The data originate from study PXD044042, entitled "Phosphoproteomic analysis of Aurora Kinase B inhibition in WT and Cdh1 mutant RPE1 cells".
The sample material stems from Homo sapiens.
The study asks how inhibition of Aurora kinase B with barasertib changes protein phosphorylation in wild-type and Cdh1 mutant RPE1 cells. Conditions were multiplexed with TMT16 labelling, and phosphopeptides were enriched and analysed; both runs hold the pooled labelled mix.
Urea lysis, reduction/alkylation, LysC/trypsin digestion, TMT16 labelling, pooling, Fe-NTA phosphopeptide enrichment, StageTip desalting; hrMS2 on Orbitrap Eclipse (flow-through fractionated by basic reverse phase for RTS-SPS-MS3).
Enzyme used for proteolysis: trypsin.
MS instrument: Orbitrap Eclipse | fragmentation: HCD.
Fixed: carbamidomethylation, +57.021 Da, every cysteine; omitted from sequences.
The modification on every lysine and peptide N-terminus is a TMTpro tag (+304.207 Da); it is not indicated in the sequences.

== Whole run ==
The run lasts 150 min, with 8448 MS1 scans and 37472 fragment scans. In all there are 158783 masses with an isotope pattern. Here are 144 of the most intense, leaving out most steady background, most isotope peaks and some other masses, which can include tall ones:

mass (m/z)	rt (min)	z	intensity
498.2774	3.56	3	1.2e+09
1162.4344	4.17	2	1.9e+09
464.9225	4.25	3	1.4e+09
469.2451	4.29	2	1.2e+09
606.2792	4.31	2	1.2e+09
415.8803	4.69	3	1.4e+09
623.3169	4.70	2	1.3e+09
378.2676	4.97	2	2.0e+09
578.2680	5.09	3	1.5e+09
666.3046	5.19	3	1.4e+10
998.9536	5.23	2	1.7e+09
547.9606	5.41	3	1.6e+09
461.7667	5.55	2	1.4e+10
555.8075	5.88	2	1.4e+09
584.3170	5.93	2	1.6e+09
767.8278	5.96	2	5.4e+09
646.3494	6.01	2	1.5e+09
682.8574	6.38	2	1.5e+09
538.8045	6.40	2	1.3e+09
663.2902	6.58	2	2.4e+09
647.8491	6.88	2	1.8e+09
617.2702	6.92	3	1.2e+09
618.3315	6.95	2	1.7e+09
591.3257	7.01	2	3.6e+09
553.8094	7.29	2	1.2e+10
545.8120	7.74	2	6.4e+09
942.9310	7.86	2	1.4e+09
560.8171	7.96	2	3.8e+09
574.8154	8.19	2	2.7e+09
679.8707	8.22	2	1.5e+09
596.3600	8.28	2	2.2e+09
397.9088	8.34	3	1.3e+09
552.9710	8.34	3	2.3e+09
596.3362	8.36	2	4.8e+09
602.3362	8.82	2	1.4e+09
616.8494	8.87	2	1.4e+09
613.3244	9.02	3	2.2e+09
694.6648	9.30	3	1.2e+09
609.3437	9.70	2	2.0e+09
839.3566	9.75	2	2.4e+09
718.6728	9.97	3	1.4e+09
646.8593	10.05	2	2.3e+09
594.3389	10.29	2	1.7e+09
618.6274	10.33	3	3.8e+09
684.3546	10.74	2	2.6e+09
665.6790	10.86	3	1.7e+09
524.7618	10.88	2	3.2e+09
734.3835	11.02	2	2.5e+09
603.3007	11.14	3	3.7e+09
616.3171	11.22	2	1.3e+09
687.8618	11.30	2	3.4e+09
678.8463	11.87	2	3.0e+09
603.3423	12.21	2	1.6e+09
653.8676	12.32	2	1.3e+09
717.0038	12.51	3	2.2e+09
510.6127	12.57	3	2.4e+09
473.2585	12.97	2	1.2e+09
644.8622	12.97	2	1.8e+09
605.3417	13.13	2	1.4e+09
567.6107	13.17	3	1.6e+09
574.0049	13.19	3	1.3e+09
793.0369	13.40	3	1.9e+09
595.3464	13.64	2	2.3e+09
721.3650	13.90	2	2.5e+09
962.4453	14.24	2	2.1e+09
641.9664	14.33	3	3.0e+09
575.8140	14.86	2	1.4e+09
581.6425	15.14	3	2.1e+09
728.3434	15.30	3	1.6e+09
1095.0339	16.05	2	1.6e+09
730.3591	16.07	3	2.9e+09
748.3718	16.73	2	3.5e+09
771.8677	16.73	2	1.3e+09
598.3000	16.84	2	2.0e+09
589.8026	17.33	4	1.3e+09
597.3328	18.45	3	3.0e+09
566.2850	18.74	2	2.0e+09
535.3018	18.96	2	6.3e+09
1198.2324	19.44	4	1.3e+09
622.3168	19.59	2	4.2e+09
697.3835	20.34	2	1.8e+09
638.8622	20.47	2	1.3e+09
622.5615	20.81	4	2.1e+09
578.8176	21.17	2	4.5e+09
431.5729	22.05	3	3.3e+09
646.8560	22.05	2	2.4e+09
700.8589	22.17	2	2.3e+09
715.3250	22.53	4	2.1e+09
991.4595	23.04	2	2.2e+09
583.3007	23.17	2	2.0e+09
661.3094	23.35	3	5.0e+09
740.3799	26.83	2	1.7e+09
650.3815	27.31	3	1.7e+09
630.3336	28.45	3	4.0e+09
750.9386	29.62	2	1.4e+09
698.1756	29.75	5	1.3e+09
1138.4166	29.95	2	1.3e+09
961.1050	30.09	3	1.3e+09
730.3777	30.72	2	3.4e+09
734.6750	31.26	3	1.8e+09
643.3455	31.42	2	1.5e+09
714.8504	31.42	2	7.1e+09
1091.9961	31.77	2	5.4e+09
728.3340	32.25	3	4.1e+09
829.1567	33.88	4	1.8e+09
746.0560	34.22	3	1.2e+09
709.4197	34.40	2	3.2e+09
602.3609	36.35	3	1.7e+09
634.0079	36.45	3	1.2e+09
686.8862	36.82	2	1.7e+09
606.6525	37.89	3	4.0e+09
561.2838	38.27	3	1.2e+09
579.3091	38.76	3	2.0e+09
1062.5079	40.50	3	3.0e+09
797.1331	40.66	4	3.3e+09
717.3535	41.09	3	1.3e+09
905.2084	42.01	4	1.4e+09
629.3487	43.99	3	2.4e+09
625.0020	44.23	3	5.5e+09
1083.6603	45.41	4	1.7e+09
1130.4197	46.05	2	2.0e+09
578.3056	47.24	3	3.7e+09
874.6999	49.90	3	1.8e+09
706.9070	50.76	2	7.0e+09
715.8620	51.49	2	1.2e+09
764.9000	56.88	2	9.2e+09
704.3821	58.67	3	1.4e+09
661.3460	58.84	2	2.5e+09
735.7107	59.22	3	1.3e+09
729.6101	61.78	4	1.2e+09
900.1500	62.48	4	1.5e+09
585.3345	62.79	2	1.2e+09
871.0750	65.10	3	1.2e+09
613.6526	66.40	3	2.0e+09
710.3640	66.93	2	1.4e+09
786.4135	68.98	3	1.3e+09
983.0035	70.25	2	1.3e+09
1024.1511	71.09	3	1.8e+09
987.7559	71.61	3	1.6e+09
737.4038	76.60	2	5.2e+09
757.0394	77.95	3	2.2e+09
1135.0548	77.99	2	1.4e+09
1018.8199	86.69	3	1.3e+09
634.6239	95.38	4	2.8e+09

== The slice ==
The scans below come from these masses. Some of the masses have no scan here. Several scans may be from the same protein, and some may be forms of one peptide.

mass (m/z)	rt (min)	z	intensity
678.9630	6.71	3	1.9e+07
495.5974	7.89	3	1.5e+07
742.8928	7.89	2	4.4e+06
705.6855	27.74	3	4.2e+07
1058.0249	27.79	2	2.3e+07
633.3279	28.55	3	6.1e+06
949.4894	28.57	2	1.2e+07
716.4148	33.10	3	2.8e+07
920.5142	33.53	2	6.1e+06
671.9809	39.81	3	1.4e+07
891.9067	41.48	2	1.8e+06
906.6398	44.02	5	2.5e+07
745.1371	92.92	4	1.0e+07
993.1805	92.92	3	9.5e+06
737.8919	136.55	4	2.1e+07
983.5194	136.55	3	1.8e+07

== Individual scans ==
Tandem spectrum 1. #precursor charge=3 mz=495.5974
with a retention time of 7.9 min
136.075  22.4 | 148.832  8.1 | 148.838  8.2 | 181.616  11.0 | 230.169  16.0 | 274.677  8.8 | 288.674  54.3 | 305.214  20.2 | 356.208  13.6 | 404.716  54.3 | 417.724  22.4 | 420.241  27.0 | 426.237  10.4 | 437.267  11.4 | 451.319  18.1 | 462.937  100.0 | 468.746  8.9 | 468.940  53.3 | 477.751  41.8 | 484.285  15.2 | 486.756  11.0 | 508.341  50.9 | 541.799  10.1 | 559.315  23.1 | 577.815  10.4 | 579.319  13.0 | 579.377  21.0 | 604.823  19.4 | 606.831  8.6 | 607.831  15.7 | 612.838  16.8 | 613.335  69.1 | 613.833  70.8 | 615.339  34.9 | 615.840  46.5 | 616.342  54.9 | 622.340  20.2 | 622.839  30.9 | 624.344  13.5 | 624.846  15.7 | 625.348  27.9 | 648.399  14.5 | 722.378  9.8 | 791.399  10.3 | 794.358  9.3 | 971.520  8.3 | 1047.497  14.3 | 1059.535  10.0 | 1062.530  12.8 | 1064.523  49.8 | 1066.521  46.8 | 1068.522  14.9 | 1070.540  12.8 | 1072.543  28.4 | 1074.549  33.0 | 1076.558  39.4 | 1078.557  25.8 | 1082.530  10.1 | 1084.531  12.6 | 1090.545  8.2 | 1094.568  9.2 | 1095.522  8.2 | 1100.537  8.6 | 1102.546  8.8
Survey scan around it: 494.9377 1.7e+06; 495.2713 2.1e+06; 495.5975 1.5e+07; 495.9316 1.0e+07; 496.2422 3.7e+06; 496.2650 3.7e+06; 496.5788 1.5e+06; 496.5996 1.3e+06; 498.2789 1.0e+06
Best match: DRYS(ph)AGK
Est. probability: 99%
From: Probable ATP-dependent RNA helicase DDX5 (DDX5, P17844)
Ion assignments: imm Y at 136.075, b2^2+ at 288.674, intact tag at 305.214, b4-H3PO4^2+ at 404.716, b1 at 420.241, y1 at 451.319, precursor-H3PO4^3+ at 462.937, b6-H3PO4^2+ at 468.746, y6-H3PO4^2+ at 484.285, y2 at 508.341, b2-NH3 at 559.315, y3 at 579.377, y4-H3PO4 at 648.399, b3-NH3 at 722.378

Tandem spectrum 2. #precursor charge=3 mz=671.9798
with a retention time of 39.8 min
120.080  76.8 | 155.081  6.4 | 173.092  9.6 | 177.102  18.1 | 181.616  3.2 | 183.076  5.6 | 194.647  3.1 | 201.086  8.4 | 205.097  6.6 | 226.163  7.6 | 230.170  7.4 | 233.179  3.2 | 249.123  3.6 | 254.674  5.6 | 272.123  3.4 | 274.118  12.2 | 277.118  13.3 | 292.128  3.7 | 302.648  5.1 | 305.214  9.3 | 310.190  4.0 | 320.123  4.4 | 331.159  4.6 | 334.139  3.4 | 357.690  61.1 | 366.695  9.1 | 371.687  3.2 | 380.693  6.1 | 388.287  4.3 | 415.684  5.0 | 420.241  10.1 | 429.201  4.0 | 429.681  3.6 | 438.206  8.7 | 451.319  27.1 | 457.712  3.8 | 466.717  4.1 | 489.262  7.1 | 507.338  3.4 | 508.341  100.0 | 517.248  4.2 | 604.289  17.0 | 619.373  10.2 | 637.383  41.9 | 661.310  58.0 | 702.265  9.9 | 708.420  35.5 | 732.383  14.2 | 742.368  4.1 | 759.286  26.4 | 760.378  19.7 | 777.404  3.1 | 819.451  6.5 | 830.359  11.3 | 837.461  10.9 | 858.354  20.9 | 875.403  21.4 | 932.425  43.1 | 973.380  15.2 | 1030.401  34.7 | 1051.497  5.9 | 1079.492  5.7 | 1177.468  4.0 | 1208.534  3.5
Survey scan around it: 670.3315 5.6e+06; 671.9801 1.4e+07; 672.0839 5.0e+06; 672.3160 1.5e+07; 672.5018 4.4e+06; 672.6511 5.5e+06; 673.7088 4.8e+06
Best match: DS(ph)DGVDGFEAEGK
Est. probability: 99%
From: Zinc finger RNA-binding protein (ZFR, Q96KR1)
Ion assignments: imm F at 120.080, internal EA-CO at 173.092, internal GF-CO at 177.102, internal EA-H2O at 183.076, internal EA at 201.086, internal GF at 205.097, y1^2+ at 226.163, internal FE-CO at 249.123, y2^2+ at 254.674, internal DGV at 272.123, internal FE at 277.118, intact tag at 305.214, y3-H2O^2+ at 310.190, internal DGF at 320.123, internal GFE at 334.139, b1 at 420.241, y1 at 451.319, b2-H3PO4 at 489.262, y2 at 508.341, b3-H3PO4 at 604.289, y3-H2O at 619.373, y3 at 637.383, b4-H3PO4 at 661.310, b3 at 702.265, y4 at 708.420, b4 at 759.286, b5-H3PO4 at 760.378, y5-H2O at 819.451, a5 at 830.359, y5 at 837.461, b5 at 858.354, b6-H3PO4 at 875.403, b7-H3PO4 at 932.425, b6 at 973.380, b7 at 1030.401, b8-H3PO4 at 1079.492, b8 at 1177.468, b9-H3PO4 at 1208.534

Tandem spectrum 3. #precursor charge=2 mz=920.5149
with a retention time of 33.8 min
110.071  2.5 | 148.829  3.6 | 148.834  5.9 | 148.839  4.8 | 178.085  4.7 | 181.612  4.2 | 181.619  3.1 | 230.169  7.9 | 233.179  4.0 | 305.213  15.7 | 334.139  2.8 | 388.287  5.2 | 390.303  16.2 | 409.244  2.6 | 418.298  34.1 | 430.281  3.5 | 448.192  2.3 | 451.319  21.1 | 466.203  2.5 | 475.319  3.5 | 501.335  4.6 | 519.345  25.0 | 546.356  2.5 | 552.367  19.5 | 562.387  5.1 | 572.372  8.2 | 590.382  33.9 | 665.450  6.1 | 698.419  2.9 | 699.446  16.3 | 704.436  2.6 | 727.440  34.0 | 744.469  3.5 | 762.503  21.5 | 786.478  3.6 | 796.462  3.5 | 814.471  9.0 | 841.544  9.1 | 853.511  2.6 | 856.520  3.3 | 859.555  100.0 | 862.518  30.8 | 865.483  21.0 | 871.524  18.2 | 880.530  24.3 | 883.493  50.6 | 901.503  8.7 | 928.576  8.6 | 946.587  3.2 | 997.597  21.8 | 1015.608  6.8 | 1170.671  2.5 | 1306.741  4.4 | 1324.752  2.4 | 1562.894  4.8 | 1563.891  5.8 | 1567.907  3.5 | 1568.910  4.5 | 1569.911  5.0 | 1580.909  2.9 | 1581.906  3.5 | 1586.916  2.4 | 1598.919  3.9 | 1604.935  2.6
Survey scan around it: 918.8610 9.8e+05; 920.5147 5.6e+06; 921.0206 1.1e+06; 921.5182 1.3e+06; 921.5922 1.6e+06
Best match: ITAHSS(ph)PPLTK
Est. probability: 99%
From: Probable JmjC domain-containing histone demethylation protein 2C (JMJD1C, Q15652)
Ion assignments: imm H at 110.071, intact tag at 305.213, a1 at 390.303, internal PPLT at 409.244, b1 at 418.298, y5^2+ at 430.281, y1 at 451.319, b2-H2O at 501.335, b2 at 519.345, y2 at 552.367, a3 at 562.387, b3-H2O at 572.372, b3 at 590.382, y3 at 665.450, a4 at 699.446, b4 at 727.440, y4 at 762.503, a5 at 786.478, b5-H2O at 796.462, b5 at 814.471, y5-H2O at 841.544, y5 at 859.555, precursor-H3PO4^2+ at 871.524, b6-H3PO4 at 883.493, y6-H3PO4 at 928.576, y7-H3PO4 at 1015.608, y10-H3PO4 at 1324.752

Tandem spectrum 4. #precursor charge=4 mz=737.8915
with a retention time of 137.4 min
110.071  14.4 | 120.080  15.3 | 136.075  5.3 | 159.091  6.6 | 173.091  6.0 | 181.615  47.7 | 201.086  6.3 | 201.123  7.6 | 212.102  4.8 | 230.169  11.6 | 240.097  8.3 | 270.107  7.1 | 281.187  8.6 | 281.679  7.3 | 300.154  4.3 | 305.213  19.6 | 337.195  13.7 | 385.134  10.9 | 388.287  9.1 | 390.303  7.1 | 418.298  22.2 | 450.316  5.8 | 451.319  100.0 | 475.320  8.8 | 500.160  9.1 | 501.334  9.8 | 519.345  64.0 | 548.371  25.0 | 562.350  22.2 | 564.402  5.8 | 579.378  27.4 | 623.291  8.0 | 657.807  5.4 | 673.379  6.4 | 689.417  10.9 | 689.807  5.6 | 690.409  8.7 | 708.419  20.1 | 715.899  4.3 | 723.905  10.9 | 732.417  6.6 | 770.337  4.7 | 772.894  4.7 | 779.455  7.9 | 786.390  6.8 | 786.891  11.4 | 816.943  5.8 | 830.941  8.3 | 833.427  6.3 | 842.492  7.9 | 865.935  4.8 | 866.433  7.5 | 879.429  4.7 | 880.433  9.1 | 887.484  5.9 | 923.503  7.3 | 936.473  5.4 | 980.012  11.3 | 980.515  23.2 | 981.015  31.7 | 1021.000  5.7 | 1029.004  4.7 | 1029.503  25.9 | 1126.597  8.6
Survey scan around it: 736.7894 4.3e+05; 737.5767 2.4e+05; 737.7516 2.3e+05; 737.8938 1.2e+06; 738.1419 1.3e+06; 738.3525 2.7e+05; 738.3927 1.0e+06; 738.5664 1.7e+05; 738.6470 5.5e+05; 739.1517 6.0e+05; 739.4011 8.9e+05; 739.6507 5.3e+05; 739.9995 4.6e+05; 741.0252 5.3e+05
Best match: LTPPESQS(ph)PLHWLADLAEQK
Est. probability: 80%
Other candidates: LTPPES(ph)QSPLHWLADLAEQK 20%
The doubt is over which residue is modified.
From: Probable JmjC domain-containing histone demethylation protein 2C (JMJD1C, Q15652)
Ion assignments, taking the likeliest candidate: imm H at 110.071, imm W at 159.091, internal AE-CO at 173.091, internal AE at 201.086, y2-NH3^2+ at 281.679, internal LAD at 300.154, intact tag at 305.213, a1 at 390.303, b1 at 418.298, y1 at 451.319, b2-H2O at 501.334, b2 at 519.345, y2-NH3 at 562.350, y2 at 579.378, y3-H2O at 690.409, y3 at 708.419, y4 at 779.455, b11^2+ at 786.390, b11^2+ 13C at 786.891, b5 at 842.492, b12^2+ at 879.429, b15-H3PO4^2+ at 980.012, b15-H3PO4^2+ 13C at 980.515, b15-H3PO4^2+ 13C2 at 981.015, b15^2+ at 1029.004, b8-H3PO4 at 1126.597

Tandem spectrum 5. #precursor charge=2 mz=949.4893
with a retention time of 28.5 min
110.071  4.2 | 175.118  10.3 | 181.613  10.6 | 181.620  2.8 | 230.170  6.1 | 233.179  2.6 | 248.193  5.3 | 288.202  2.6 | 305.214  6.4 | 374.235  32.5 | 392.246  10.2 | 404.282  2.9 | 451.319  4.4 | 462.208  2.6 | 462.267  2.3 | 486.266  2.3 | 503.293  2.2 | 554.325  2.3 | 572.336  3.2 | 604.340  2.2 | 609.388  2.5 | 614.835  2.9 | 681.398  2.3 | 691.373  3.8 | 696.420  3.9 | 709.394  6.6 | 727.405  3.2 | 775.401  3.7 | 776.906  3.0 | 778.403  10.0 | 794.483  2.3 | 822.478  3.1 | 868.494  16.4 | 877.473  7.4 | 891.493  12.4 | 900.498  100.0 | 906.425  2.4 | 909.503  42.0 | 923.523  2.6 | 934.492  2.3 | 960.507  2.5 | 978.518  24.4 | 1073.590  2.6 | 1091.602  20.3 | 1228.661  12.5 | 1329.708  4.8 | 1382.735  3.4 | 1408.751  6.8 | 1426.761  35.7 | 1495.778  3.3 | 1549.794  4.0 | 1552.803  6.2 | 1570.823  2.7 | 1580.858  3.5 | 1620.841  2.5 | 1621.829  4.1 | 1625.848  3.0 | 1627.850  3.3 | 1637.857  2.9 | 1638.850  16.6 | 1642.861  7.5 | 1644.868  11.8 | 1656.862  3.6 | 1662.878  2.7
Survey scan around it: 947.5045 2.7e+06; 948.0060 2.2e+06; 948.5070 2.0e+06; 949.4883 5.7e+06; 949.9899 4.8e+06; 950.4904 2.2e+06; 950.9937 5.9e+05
Best match: S(ph)PTHLTVSSTNTLR
Est. probability: 99%
From: Probable JmjC domain-containing histone demethylation protein 2C (JMJD1C, Q15652)
Ion assignments: imm H at 110.071, y1 at 175.118, y2 at 288.202, intact tag at 305.214, y4-NH3 at 486.266, y4 at 503.293, b3-H3PO4 at 572.336, y5 at 604.340, y11^2+ at 614.835, y6 at 691.373, b4-H3PO4 at 709.394, y7 at 778.403, b5-H3PO4 at 822.478, y8 at 877.473, precursor-H3PO4^2+ at 900.498, b6-H3PO4 at 923.523, y9-H2O at 960.507, y9 at 978.518, y10-H2O at 1073.590, y10 at 1091.602, y11 at 1228.661, y12 at 1329.708, y13-H2O at 1408.751, y13 at 1426.761

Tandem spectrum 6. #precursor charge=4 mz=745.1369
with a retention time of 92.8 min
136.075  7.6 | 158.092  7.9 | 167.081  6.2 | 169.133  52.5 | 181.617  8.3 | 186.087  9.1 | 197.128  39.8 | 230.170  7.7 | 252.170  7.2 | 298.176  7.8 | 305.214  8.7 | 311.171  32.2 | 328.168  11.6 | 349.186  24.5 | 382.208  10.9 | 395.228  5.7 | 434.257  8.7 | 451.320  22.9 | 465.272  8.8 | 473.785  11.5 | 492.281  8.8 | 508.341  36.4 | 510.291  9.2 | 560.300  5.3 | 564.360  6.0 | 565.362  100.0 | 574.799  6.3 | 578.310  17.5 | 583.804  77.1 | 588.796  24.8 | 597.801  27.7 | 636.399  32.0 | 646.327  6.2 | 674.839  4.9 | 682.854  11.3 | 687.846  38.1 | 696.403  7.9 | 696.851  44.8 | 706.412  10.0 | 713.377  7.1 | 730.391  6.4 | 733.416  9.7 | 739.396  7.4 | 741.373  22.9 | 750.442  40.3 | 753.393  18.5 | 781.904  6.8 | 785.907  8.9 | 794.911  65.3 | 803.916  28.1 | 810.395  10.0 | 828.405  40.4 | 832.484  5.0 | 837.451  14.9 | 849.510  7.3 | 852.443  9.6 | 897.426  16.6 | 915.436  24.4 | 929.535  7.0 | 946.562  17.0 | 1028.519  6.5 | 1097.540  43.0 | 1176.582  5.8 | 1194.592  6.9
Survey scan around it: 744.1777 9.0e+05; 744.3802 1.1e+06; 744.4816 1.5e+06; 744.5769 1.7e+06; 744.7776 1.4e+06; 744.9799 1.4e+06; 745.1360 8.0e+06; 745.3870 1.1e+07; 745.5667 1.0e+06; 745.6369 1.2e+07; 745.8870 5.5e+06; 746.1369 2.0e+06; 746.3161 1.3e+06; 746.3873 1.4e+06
Best match: EGSYSSLS(ph)PPTLTPVMPVNAGGK
Est. probability: 99%
From: Probable JmjC domain-containing histone demethylation protein 2C (JMJD1C, Q15652)
Ion assignments: imm Y at 136.075, internal NA-CO at 158.092, internal PV-CO at 169.133, internal NA at 186.087, internal PV at 197.128, internal TPV at 298.176, intact tag at 305.214, internal PVN at 311.171, internal PVM at 328.168, internal PVNA at 382.208, b1 at 434.257, y1 at 451.320, y7-NH3^2+ at 465.272, y7^2+ at 473.785, y2 at 508.341, internal PPTLT at 510.291, b3-H2O at 560.300, y3 at 565.362, b3 at 578.310, y4 at 636.399, a4 at 713.377, y5-NH3 at 733.416, b4 at 741.373, y5 at 750.442, b5-H2O at 810.395, b5 at 828.405, y6-NH3 at 832.484, y6 at 849.510, b6-H2O at 897.426, b6 at 915.436, y7-NH3 at 929.535, y7 at 946.562, b7 at 1028.519, b8-H3PO4 at 1097.540, b9-H3PO4 at 1194.592

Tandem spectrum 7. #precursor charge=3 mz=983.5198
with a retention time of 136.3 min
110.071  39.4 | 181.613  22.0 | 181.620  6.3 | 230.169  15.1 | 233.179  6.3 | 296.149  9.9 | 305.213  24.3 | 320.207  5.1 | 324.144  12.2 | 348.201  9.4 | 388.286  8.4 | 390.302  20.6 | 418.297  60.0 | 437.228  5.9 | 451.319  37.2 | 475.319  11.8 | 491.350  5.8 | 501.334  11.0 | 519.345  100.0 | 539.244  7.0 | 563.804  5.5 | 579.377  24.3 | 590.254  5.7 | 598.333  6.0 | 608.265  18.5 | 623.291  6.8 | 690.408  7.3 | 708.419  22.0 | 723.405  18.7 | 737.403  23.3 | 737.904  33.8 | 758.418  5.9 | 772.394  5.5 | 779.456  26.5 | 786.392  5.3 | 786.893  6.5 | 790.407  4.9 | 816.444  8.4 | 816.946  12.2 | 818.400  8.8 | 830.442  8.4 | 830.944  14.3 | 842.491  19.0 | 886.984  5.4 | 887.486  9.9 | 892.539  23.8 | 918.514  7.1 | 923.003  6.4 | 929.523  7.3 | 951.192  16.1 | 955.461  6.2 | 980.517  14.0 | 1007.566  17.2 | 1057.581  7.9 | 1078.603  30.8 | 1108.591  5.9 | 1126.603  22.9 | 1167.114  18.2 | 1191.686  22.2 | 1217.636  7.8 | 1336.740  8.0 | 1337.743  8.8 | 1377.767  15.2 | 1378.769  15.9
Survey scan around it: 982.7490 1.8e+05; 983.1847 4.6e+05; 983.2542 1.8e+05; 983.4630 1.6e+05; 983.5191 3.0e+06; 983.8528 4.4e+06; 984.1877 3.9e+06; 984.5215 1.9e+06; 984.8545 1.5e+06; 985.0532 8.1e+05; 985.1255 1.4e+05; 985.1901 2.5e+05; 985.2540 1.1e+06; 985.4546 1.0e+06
Best match: LTPPESQS(ph)PLHWLADLAEQK
Est. probability: 99%
From: Probable JmjC domain-containing histone demethylation protein 2C (JMJD1C, Q15652)
Ion assignments: imm H at 110.071, internal HW-CO at 296.149, intact tag at 305.213, internal HW at 324.144, internal PLH at 348.201, a1 at 390.302, b1 at 418.297, internal LHW at 437.228, y1 at 451.319, a2 at 491.350, b2-H2O at 501.334, b2 at 519.345, internal PPESQ at 539.244, y2 at 579.377, y3-H2O at 690.408, y3 at 708.419, b11-H3PO4^2+ at 737.403, b11-H3PO4^2+ 13C at 737.904, y4 at 779.456, b11^2+ at 786.392, b11^2+ 13C at 786.893, b12-H3PO4^2+ at 830.442, b12-H3PO4^2+ 13C at 830.944, b5 at 842.491, b13-H3PO4^2+ at 886.984, b13-H3PO4^2+ 13C at 887.486, y5 at 892.539, b6 at 929.523, y6 at 1007.566, b7 at 1057.581, y7 at 1078.603, b8-H3PO4 at 1126.603, y8 at 1191.686, b10-H3PO4 at 1336.740, b10-H3PO4 13C at 1337.743, y9 at 1377.767, y9 13C at 1378.769

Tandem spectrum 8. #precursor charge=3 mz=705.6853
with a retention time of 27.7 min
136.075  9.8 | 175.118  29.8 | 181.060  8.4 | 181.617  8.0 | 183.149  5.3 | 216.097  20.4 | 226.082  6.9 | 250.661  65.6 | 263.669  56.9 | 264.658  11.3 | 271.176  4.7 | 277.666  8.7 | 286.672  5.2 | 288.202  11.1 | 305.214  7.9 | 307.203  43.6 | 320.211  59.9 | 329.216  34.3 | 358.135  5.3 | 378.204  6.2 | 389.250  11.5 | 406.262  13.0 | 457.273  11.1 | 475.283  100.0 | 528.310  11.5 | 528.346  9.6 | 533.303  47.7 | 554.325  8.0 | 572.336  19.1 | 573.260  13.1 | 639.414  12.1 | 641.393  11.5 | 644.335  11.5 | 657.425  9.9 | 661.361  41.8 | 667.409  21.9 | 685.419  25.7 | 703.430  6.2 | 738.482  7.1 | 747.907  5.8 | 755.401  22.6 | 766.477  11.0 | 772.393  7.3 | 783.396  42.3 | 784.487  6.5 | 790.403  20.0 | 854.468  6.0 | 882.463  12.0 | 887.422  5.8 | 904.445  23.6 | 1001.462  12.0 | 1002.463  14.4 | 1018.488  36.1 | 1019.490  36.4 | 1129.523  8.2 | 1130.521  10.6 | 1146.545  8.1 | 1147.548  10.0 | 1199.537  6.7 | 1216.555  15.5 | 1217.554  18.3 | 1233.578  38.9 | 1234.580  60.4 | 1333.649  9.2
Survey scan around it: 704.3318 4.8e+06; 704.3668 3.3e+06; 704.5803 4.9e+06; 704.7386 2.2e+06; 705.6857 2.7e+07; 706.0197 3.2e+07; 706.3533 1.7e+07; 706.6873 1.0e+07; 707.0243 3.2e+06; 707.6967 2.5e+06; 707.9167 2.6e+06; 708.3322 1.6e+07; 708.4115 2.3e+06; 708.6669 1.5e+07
Best match: TS(ph)PLVSQNNEQGSTLR
Est. probability: 99%
From: Probable JmjC domain-containing histone demethylation protein 2C (JMJD1C, Q15652)
Ion assignments: y1 at 175.118, internal SQ at 216.097, y2-NH3 at 271.176, y2 at 288.202, intact tag at 305.214, internal NNE at 358.135, y3 at 389.250, b1 at 406.262, b2-H3PO4 at 475.283, y5 at 533.303, b3-H3PO4 at 572.336, b2 at 573.260, y6-NH3 at 644.335, y6 at 661.361, b4-H3PO4 at 685.419, a4 at 755.401, y7-H2O at 772.393, b4 at 783.396, b5-H3PO4 at 784.487, y7 at 790.403, a5 at 854.468, b5 at 882.463, y8-NH3 at 887.422, y8 at 904.445, y9-NH3 at 1001.462, y9-NH3 13C at 1002.463, y9 at 1018.488, y9 13C at 1019.490, y10-NH3 at 1129.523, y10-NH3 13C at 1130.521, y10 at 1146.545, y10 13C at 1147.548, y11-NH3 at 1216.555, y11-NH3 13C at 1217.554, y11 at 1233.578

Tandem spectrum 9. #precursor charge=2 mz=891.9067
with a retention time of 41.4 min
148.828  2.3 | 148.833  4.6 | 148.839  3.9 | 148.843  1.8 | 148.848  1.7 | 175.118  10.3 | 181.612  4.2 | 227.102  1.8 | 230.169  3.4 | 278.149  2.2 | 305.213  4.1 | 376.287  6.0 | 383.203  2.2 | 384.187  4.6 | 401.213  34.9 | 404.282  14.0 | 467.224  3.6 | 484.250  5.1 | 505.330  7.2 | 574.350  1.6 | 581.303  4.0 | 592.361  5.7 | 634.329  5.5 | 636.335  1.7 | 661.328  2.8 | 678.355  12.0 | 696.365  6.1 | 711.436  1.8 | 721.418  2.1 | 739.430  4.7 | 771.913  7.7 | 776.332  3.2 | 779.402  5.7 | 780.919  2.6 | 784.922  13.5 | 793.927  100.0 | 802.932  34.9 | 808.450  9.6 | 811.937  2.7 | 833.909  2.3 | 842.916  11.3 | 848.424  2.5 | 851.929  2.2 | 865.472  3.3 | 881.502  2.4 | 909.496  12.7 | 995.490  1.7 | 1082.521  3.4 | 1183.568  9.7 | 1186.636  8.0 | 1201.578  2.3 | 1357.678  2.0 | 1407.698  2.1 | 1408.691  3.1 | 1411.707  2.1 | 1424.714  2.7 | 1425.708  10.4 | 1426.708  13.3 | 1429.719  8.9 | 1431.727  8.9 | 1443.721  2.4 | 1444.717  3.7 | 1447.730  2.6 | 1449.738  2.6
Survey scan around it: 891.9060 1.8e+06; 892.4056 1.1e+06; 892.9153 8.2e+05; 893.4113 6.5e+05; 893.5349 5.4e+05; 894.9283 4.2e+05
Best match: VTSFS(ph)TPPT(ph)PER
Est. probability: 95%
From: Uncharacterized protein KIAA0930 (KIAA0930, Q6ICG6)
Ion assignments: y1 at 175.118, intact tag at 305.213, a1 at 376.287, y3-H2O at 383.203, y3-NH3 at 384.187, y3 at 401.213, b1 at 404.282, y4-H3PO4 at 484.250, b2 at 505.330, b3-H2O at 574.350, y5-H3PO4 at 581.303, b3 at 592.361, y6-H3PO4 at 678.355, a4 at 711.436, b4-H2O at 721.418, b4 at 739.430, y6 at 776.332, y7-H3PO4 at 779.402, b5-H3PO4 at 808.450, precursor-H3PO4^2+ at 842.916, b6-H3PO4 at 909.496, b8-H2O at 1183.568, b8 at 1201.578

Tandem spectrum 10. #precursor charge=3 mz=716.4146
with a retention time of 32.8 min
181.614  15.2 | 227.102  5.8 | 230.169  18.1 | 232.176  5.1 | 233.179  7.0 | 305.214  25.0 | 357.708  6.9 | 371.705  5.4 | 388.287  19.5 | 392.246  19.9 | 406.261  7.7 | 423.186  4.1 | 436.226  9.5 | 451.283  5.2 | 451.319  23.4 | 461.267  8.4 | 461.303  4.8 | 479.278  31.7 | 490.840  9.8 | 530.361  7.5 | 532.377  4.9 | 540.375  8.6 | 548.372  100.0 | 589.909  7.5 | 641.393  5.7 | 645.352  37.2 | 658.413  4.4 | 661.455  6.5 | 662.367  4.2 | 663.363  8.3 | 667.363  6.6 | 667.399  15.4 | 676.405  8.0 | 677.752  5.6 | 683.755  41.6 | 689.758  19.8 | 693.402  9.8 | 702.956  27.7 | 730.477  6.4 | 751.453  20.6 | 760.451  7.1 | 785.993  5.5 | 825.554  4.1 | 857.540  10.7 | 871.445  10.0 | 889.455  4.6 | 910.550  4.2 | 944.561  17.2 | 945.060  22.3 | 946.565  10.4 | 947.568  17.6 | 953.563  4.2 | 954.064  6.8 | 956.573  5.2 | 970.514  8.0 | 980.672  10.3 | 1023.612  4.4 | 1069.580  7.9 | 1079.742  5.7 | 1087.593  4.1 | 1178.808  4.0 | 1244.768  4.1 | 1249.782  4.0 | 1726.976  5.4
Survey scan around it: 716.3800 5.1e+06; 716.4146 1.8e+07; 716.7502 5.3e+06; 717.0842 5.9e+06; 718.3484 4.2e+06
Best match: SSPS(ph)PEVVKPK
Est. probability: 99%
From: Probable JmjC domain-containing histone demethylation protein 2C (JMJD1C, Q15652)
Ion assignments: internal PE at 227.102, intact tag at 305.214, b1 at 392.246, a2 at 451.283, y1 at 451.319, b2-H2O at 461.267, b2 at 479.278, y3^2+ at 490.840, y2-H2O at 530.361, internal VK at 532.377, y4^2+ at 540.375, y2 at 548.372, y5^2+ at 589.909, b4-H3PO4 at 645.352, precursor-H3PO4^3+ at 683.755, y7^2+ at 702.956, b9-H3PO4^2+ at 751.453, y9-H3PO4^2+ at 785.993, internal PEVVK at 857.540, b6-H3PO4 at 871.445, b7-H3PO4 at 970.514, y3 at 980.672, b8-H3PO4 at 1069.580, y4 at 1079.742, y5 at 1178.808

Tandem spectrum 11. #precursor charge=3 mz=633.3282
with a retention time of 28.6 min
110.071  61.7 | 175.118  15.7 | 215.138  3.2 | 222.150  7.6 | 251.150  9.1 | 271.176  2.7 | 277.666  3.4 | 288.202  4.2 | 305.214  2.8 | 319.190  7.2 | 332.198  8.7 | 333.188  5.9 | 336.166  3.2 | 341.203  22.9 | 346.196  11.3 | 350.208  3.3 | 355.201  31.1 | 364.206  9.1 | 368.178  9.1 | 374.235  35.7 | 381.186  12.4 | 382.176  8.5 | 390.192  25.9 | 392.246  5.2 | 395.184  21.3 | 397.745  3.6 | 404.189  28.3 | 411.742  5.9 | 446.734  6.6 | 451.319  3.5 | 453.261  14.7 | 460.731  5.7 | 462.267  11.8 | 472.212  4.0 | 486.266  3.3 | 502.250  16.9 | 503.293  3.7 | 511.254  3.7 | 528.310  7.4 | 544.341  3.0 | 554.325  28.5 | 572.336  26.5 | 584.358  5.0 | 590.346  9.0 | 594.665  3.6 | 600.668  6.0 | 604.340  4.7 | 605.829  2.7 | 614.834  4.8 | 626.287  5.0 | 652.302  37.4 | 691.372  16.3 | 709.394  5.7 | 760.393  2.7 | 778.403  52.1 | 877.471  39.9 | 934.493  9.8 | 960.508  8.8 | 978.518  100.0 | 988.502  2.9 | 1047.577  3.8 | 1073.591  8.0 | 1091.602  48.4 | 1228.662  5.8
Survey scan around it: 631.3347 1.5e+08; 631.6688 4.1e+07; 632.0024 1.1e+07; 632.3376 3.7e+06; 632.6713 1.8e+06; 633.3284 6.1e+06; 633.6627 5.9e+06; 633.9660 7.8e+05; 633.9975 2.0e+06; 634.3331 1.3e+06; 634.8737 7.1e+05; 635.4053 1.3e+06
The same neutral mass as scan 5, at another charge and at about the same time. Shared peaks include scan 5's y5, y6, y7, y8, y9, y10, y11 and y11^2+.
Best match: S(ph)PTHLTVSSTNTLR
Est. probability: 99%
From: Probable JmjC domain-containing histone demethylation protein 2C (JMJD1C, Q15652)
Ion assignments: imm H at 110.071, y1 at 175.118, internal LT at 215.138, internal HL at 251.150, y2-NH3 at 271.176, y2 at 288.202, intact tag at 305.214, internal PTH at 336.166, b4-H3PO4^2+ at 355.201, b4-H2O^2+ at 395.184, b4^2+ at 404.189, b5-H3PO4^2+ at 411.742, b5^2+ at 460.731, b6-H3PO4^2+ at 462.267, b1 at 472.212, y4-NH3 at 486.266, b6-H2O^2+ at 502.250, y4 at 503.293, b6^2+ at 511.254, b3-H3PO4 at 572.336, precursor-H3PO4^3+ at 600.668, y5 at 604.340, y11-H2O^2+ at 605.829, y11^2+ at 614.834, b3-H2O at 652.302, y6 at 691.372, b4-H3PO4 at 709.394, y7-H2O at 760.393, y7 at 778.403, y8 at 877.471, y9-H2O at 960.508, y9 at 978.518, y10-H2O at 1073.591, y10 at 1091.602, y11 at 1228.662

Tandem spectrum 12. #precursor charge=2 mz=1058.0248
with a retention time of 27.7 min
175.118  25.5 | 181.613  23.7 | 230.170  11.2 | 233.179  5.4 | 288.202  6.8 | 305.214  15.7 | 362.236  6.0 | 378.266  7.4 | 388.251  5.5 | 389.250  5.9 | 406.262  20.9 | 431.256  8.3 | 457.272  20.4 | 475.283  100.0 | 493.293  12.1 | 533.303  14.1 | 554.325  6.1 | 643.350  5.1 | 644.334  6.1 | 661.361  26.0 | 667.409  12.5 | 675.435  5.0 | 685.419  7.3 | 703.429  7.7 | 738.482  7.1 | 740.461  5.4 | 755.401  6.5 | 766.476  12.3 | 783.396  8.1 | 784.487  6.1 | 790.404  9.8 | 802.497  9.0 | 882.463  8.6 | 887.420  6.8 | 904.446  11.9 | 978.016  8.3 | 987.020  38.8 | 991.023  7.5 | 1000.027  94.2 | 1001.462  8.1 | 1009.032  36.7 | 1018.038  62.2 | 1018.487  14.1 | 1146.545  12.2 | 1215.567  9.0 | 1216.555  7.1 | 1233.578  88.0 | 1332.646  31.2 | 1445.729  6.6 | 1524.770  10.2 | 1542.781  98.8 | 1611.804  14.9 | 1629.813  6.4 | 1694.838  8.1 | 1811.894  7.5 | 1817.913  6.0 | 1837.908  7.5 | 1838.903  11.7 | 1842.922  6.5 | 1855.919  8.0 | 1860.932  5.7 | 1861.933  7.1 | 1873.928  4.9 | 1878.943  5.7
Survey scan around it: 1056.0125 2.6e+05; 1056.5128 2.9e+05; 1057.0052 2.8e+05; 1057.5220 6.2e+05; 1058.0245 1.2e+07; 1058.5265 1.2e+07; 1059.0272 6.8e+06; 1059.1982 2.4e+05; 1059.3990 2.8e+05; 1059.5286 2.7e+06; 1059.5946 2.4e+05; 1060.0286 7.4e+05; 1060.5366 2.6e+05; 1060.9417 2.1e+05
The same neutral mass as scan 8, at another charge and at about the same time. Recurring here: that scan's y3, y5, y6, y7, y8, y9, y10 and y11.
Best match: TS(ph)PLVSQNNEQGSTLR
Est. probability: 99%
From: Probable JmjC domain-containing histone demethylation protein 2C (JMJD1C, Q15652)
Ion assignments: y1 at 175.118, y2 at 288.202, intact tag at 305.214, a1 at 378.266, y3 at 389.250, b1 at 406.262, b2-H3PO4 at 475.283, y5 at 533.303, y6-H2O at 643.350, y6-NH3 at 644.334, y6 at 661.361, b4-H3PO4 at 685.419, a4 at 755.401, b4 at 783.396, b5-H3PO4 at 784.487, y7 at 790.404, b5 at 882.463, y8-NH3 at 887.420, y8 at 904.446, y9-NH3 at 1001.462, precursor-H3PO4^2+ at 1009.032, y9 at 1018.487, y10 at 1146.545, y11-H2O at 1215.567, y11-NH3 at 1216.555, y11 at 1233.578, y12 at 1332.646, y13 at 1445.729, y14-H2O at 1524.770, y14 at 1542.781, y15-H3PO4 at 1611.804

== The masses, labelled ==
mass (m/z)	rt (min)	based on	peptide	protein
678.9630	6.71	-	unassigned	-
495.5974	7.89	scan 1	DRYS(ph)AGK	DDX5
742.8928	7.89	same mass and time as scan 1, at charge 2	DRYS(ph)AGK	DDX5
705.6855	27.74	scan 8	TS(ph)PLVSQNNEQGSTLR	JMJD1C
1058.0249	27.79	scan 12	TS(ph)PLVSQNNEQGSTLR	JMJD1C
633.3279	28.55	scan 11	S(ph)PTHLTVSSTNTLR	JMJD1C
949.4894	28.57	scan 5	S(ph)PTHLTVSSTNTLR	JMJD1C
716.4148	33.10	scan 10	SSPS(ph)PEVVKPK	JMJD1C
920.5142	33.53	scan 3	ITAHSS(ph)PPLTK	JMJD1C
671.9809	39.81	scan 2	DS(ph)DGVDGFEAEGK	ZFR
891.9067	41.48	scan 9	VTSFS(ph)TPPT(ph)PER	KIAA0930
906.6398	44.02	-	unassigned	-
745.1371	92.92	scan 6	EGSYSSLS(ph)PPTLTPVMPVNAGGK	JMJD1C
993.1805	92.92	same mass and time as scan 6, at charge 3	EGSYSSLS(ph)PPTLTPVMPVNAGGK	JMJD1C
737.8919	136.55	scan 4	LTPPESQS(ph)PLHWLADLAEQK (site uncertain)	JMJD1C
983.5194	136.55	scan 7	LTPPESQS(ph)PLHWLADLAEQK	JMJD1C

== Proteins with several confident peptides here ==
- Scans 3, 4, 5, 6, 7, 8, 10, 11 and 12: 6 peptides of Probable JmjC domain-containing histone demethylation protein 2C (JMJD1C, Q15652). These scans cover residues 638-648, 938-948, 1185-1198, 1221-1243, 2000-2019 and 2052-2067 of its 2540 residues.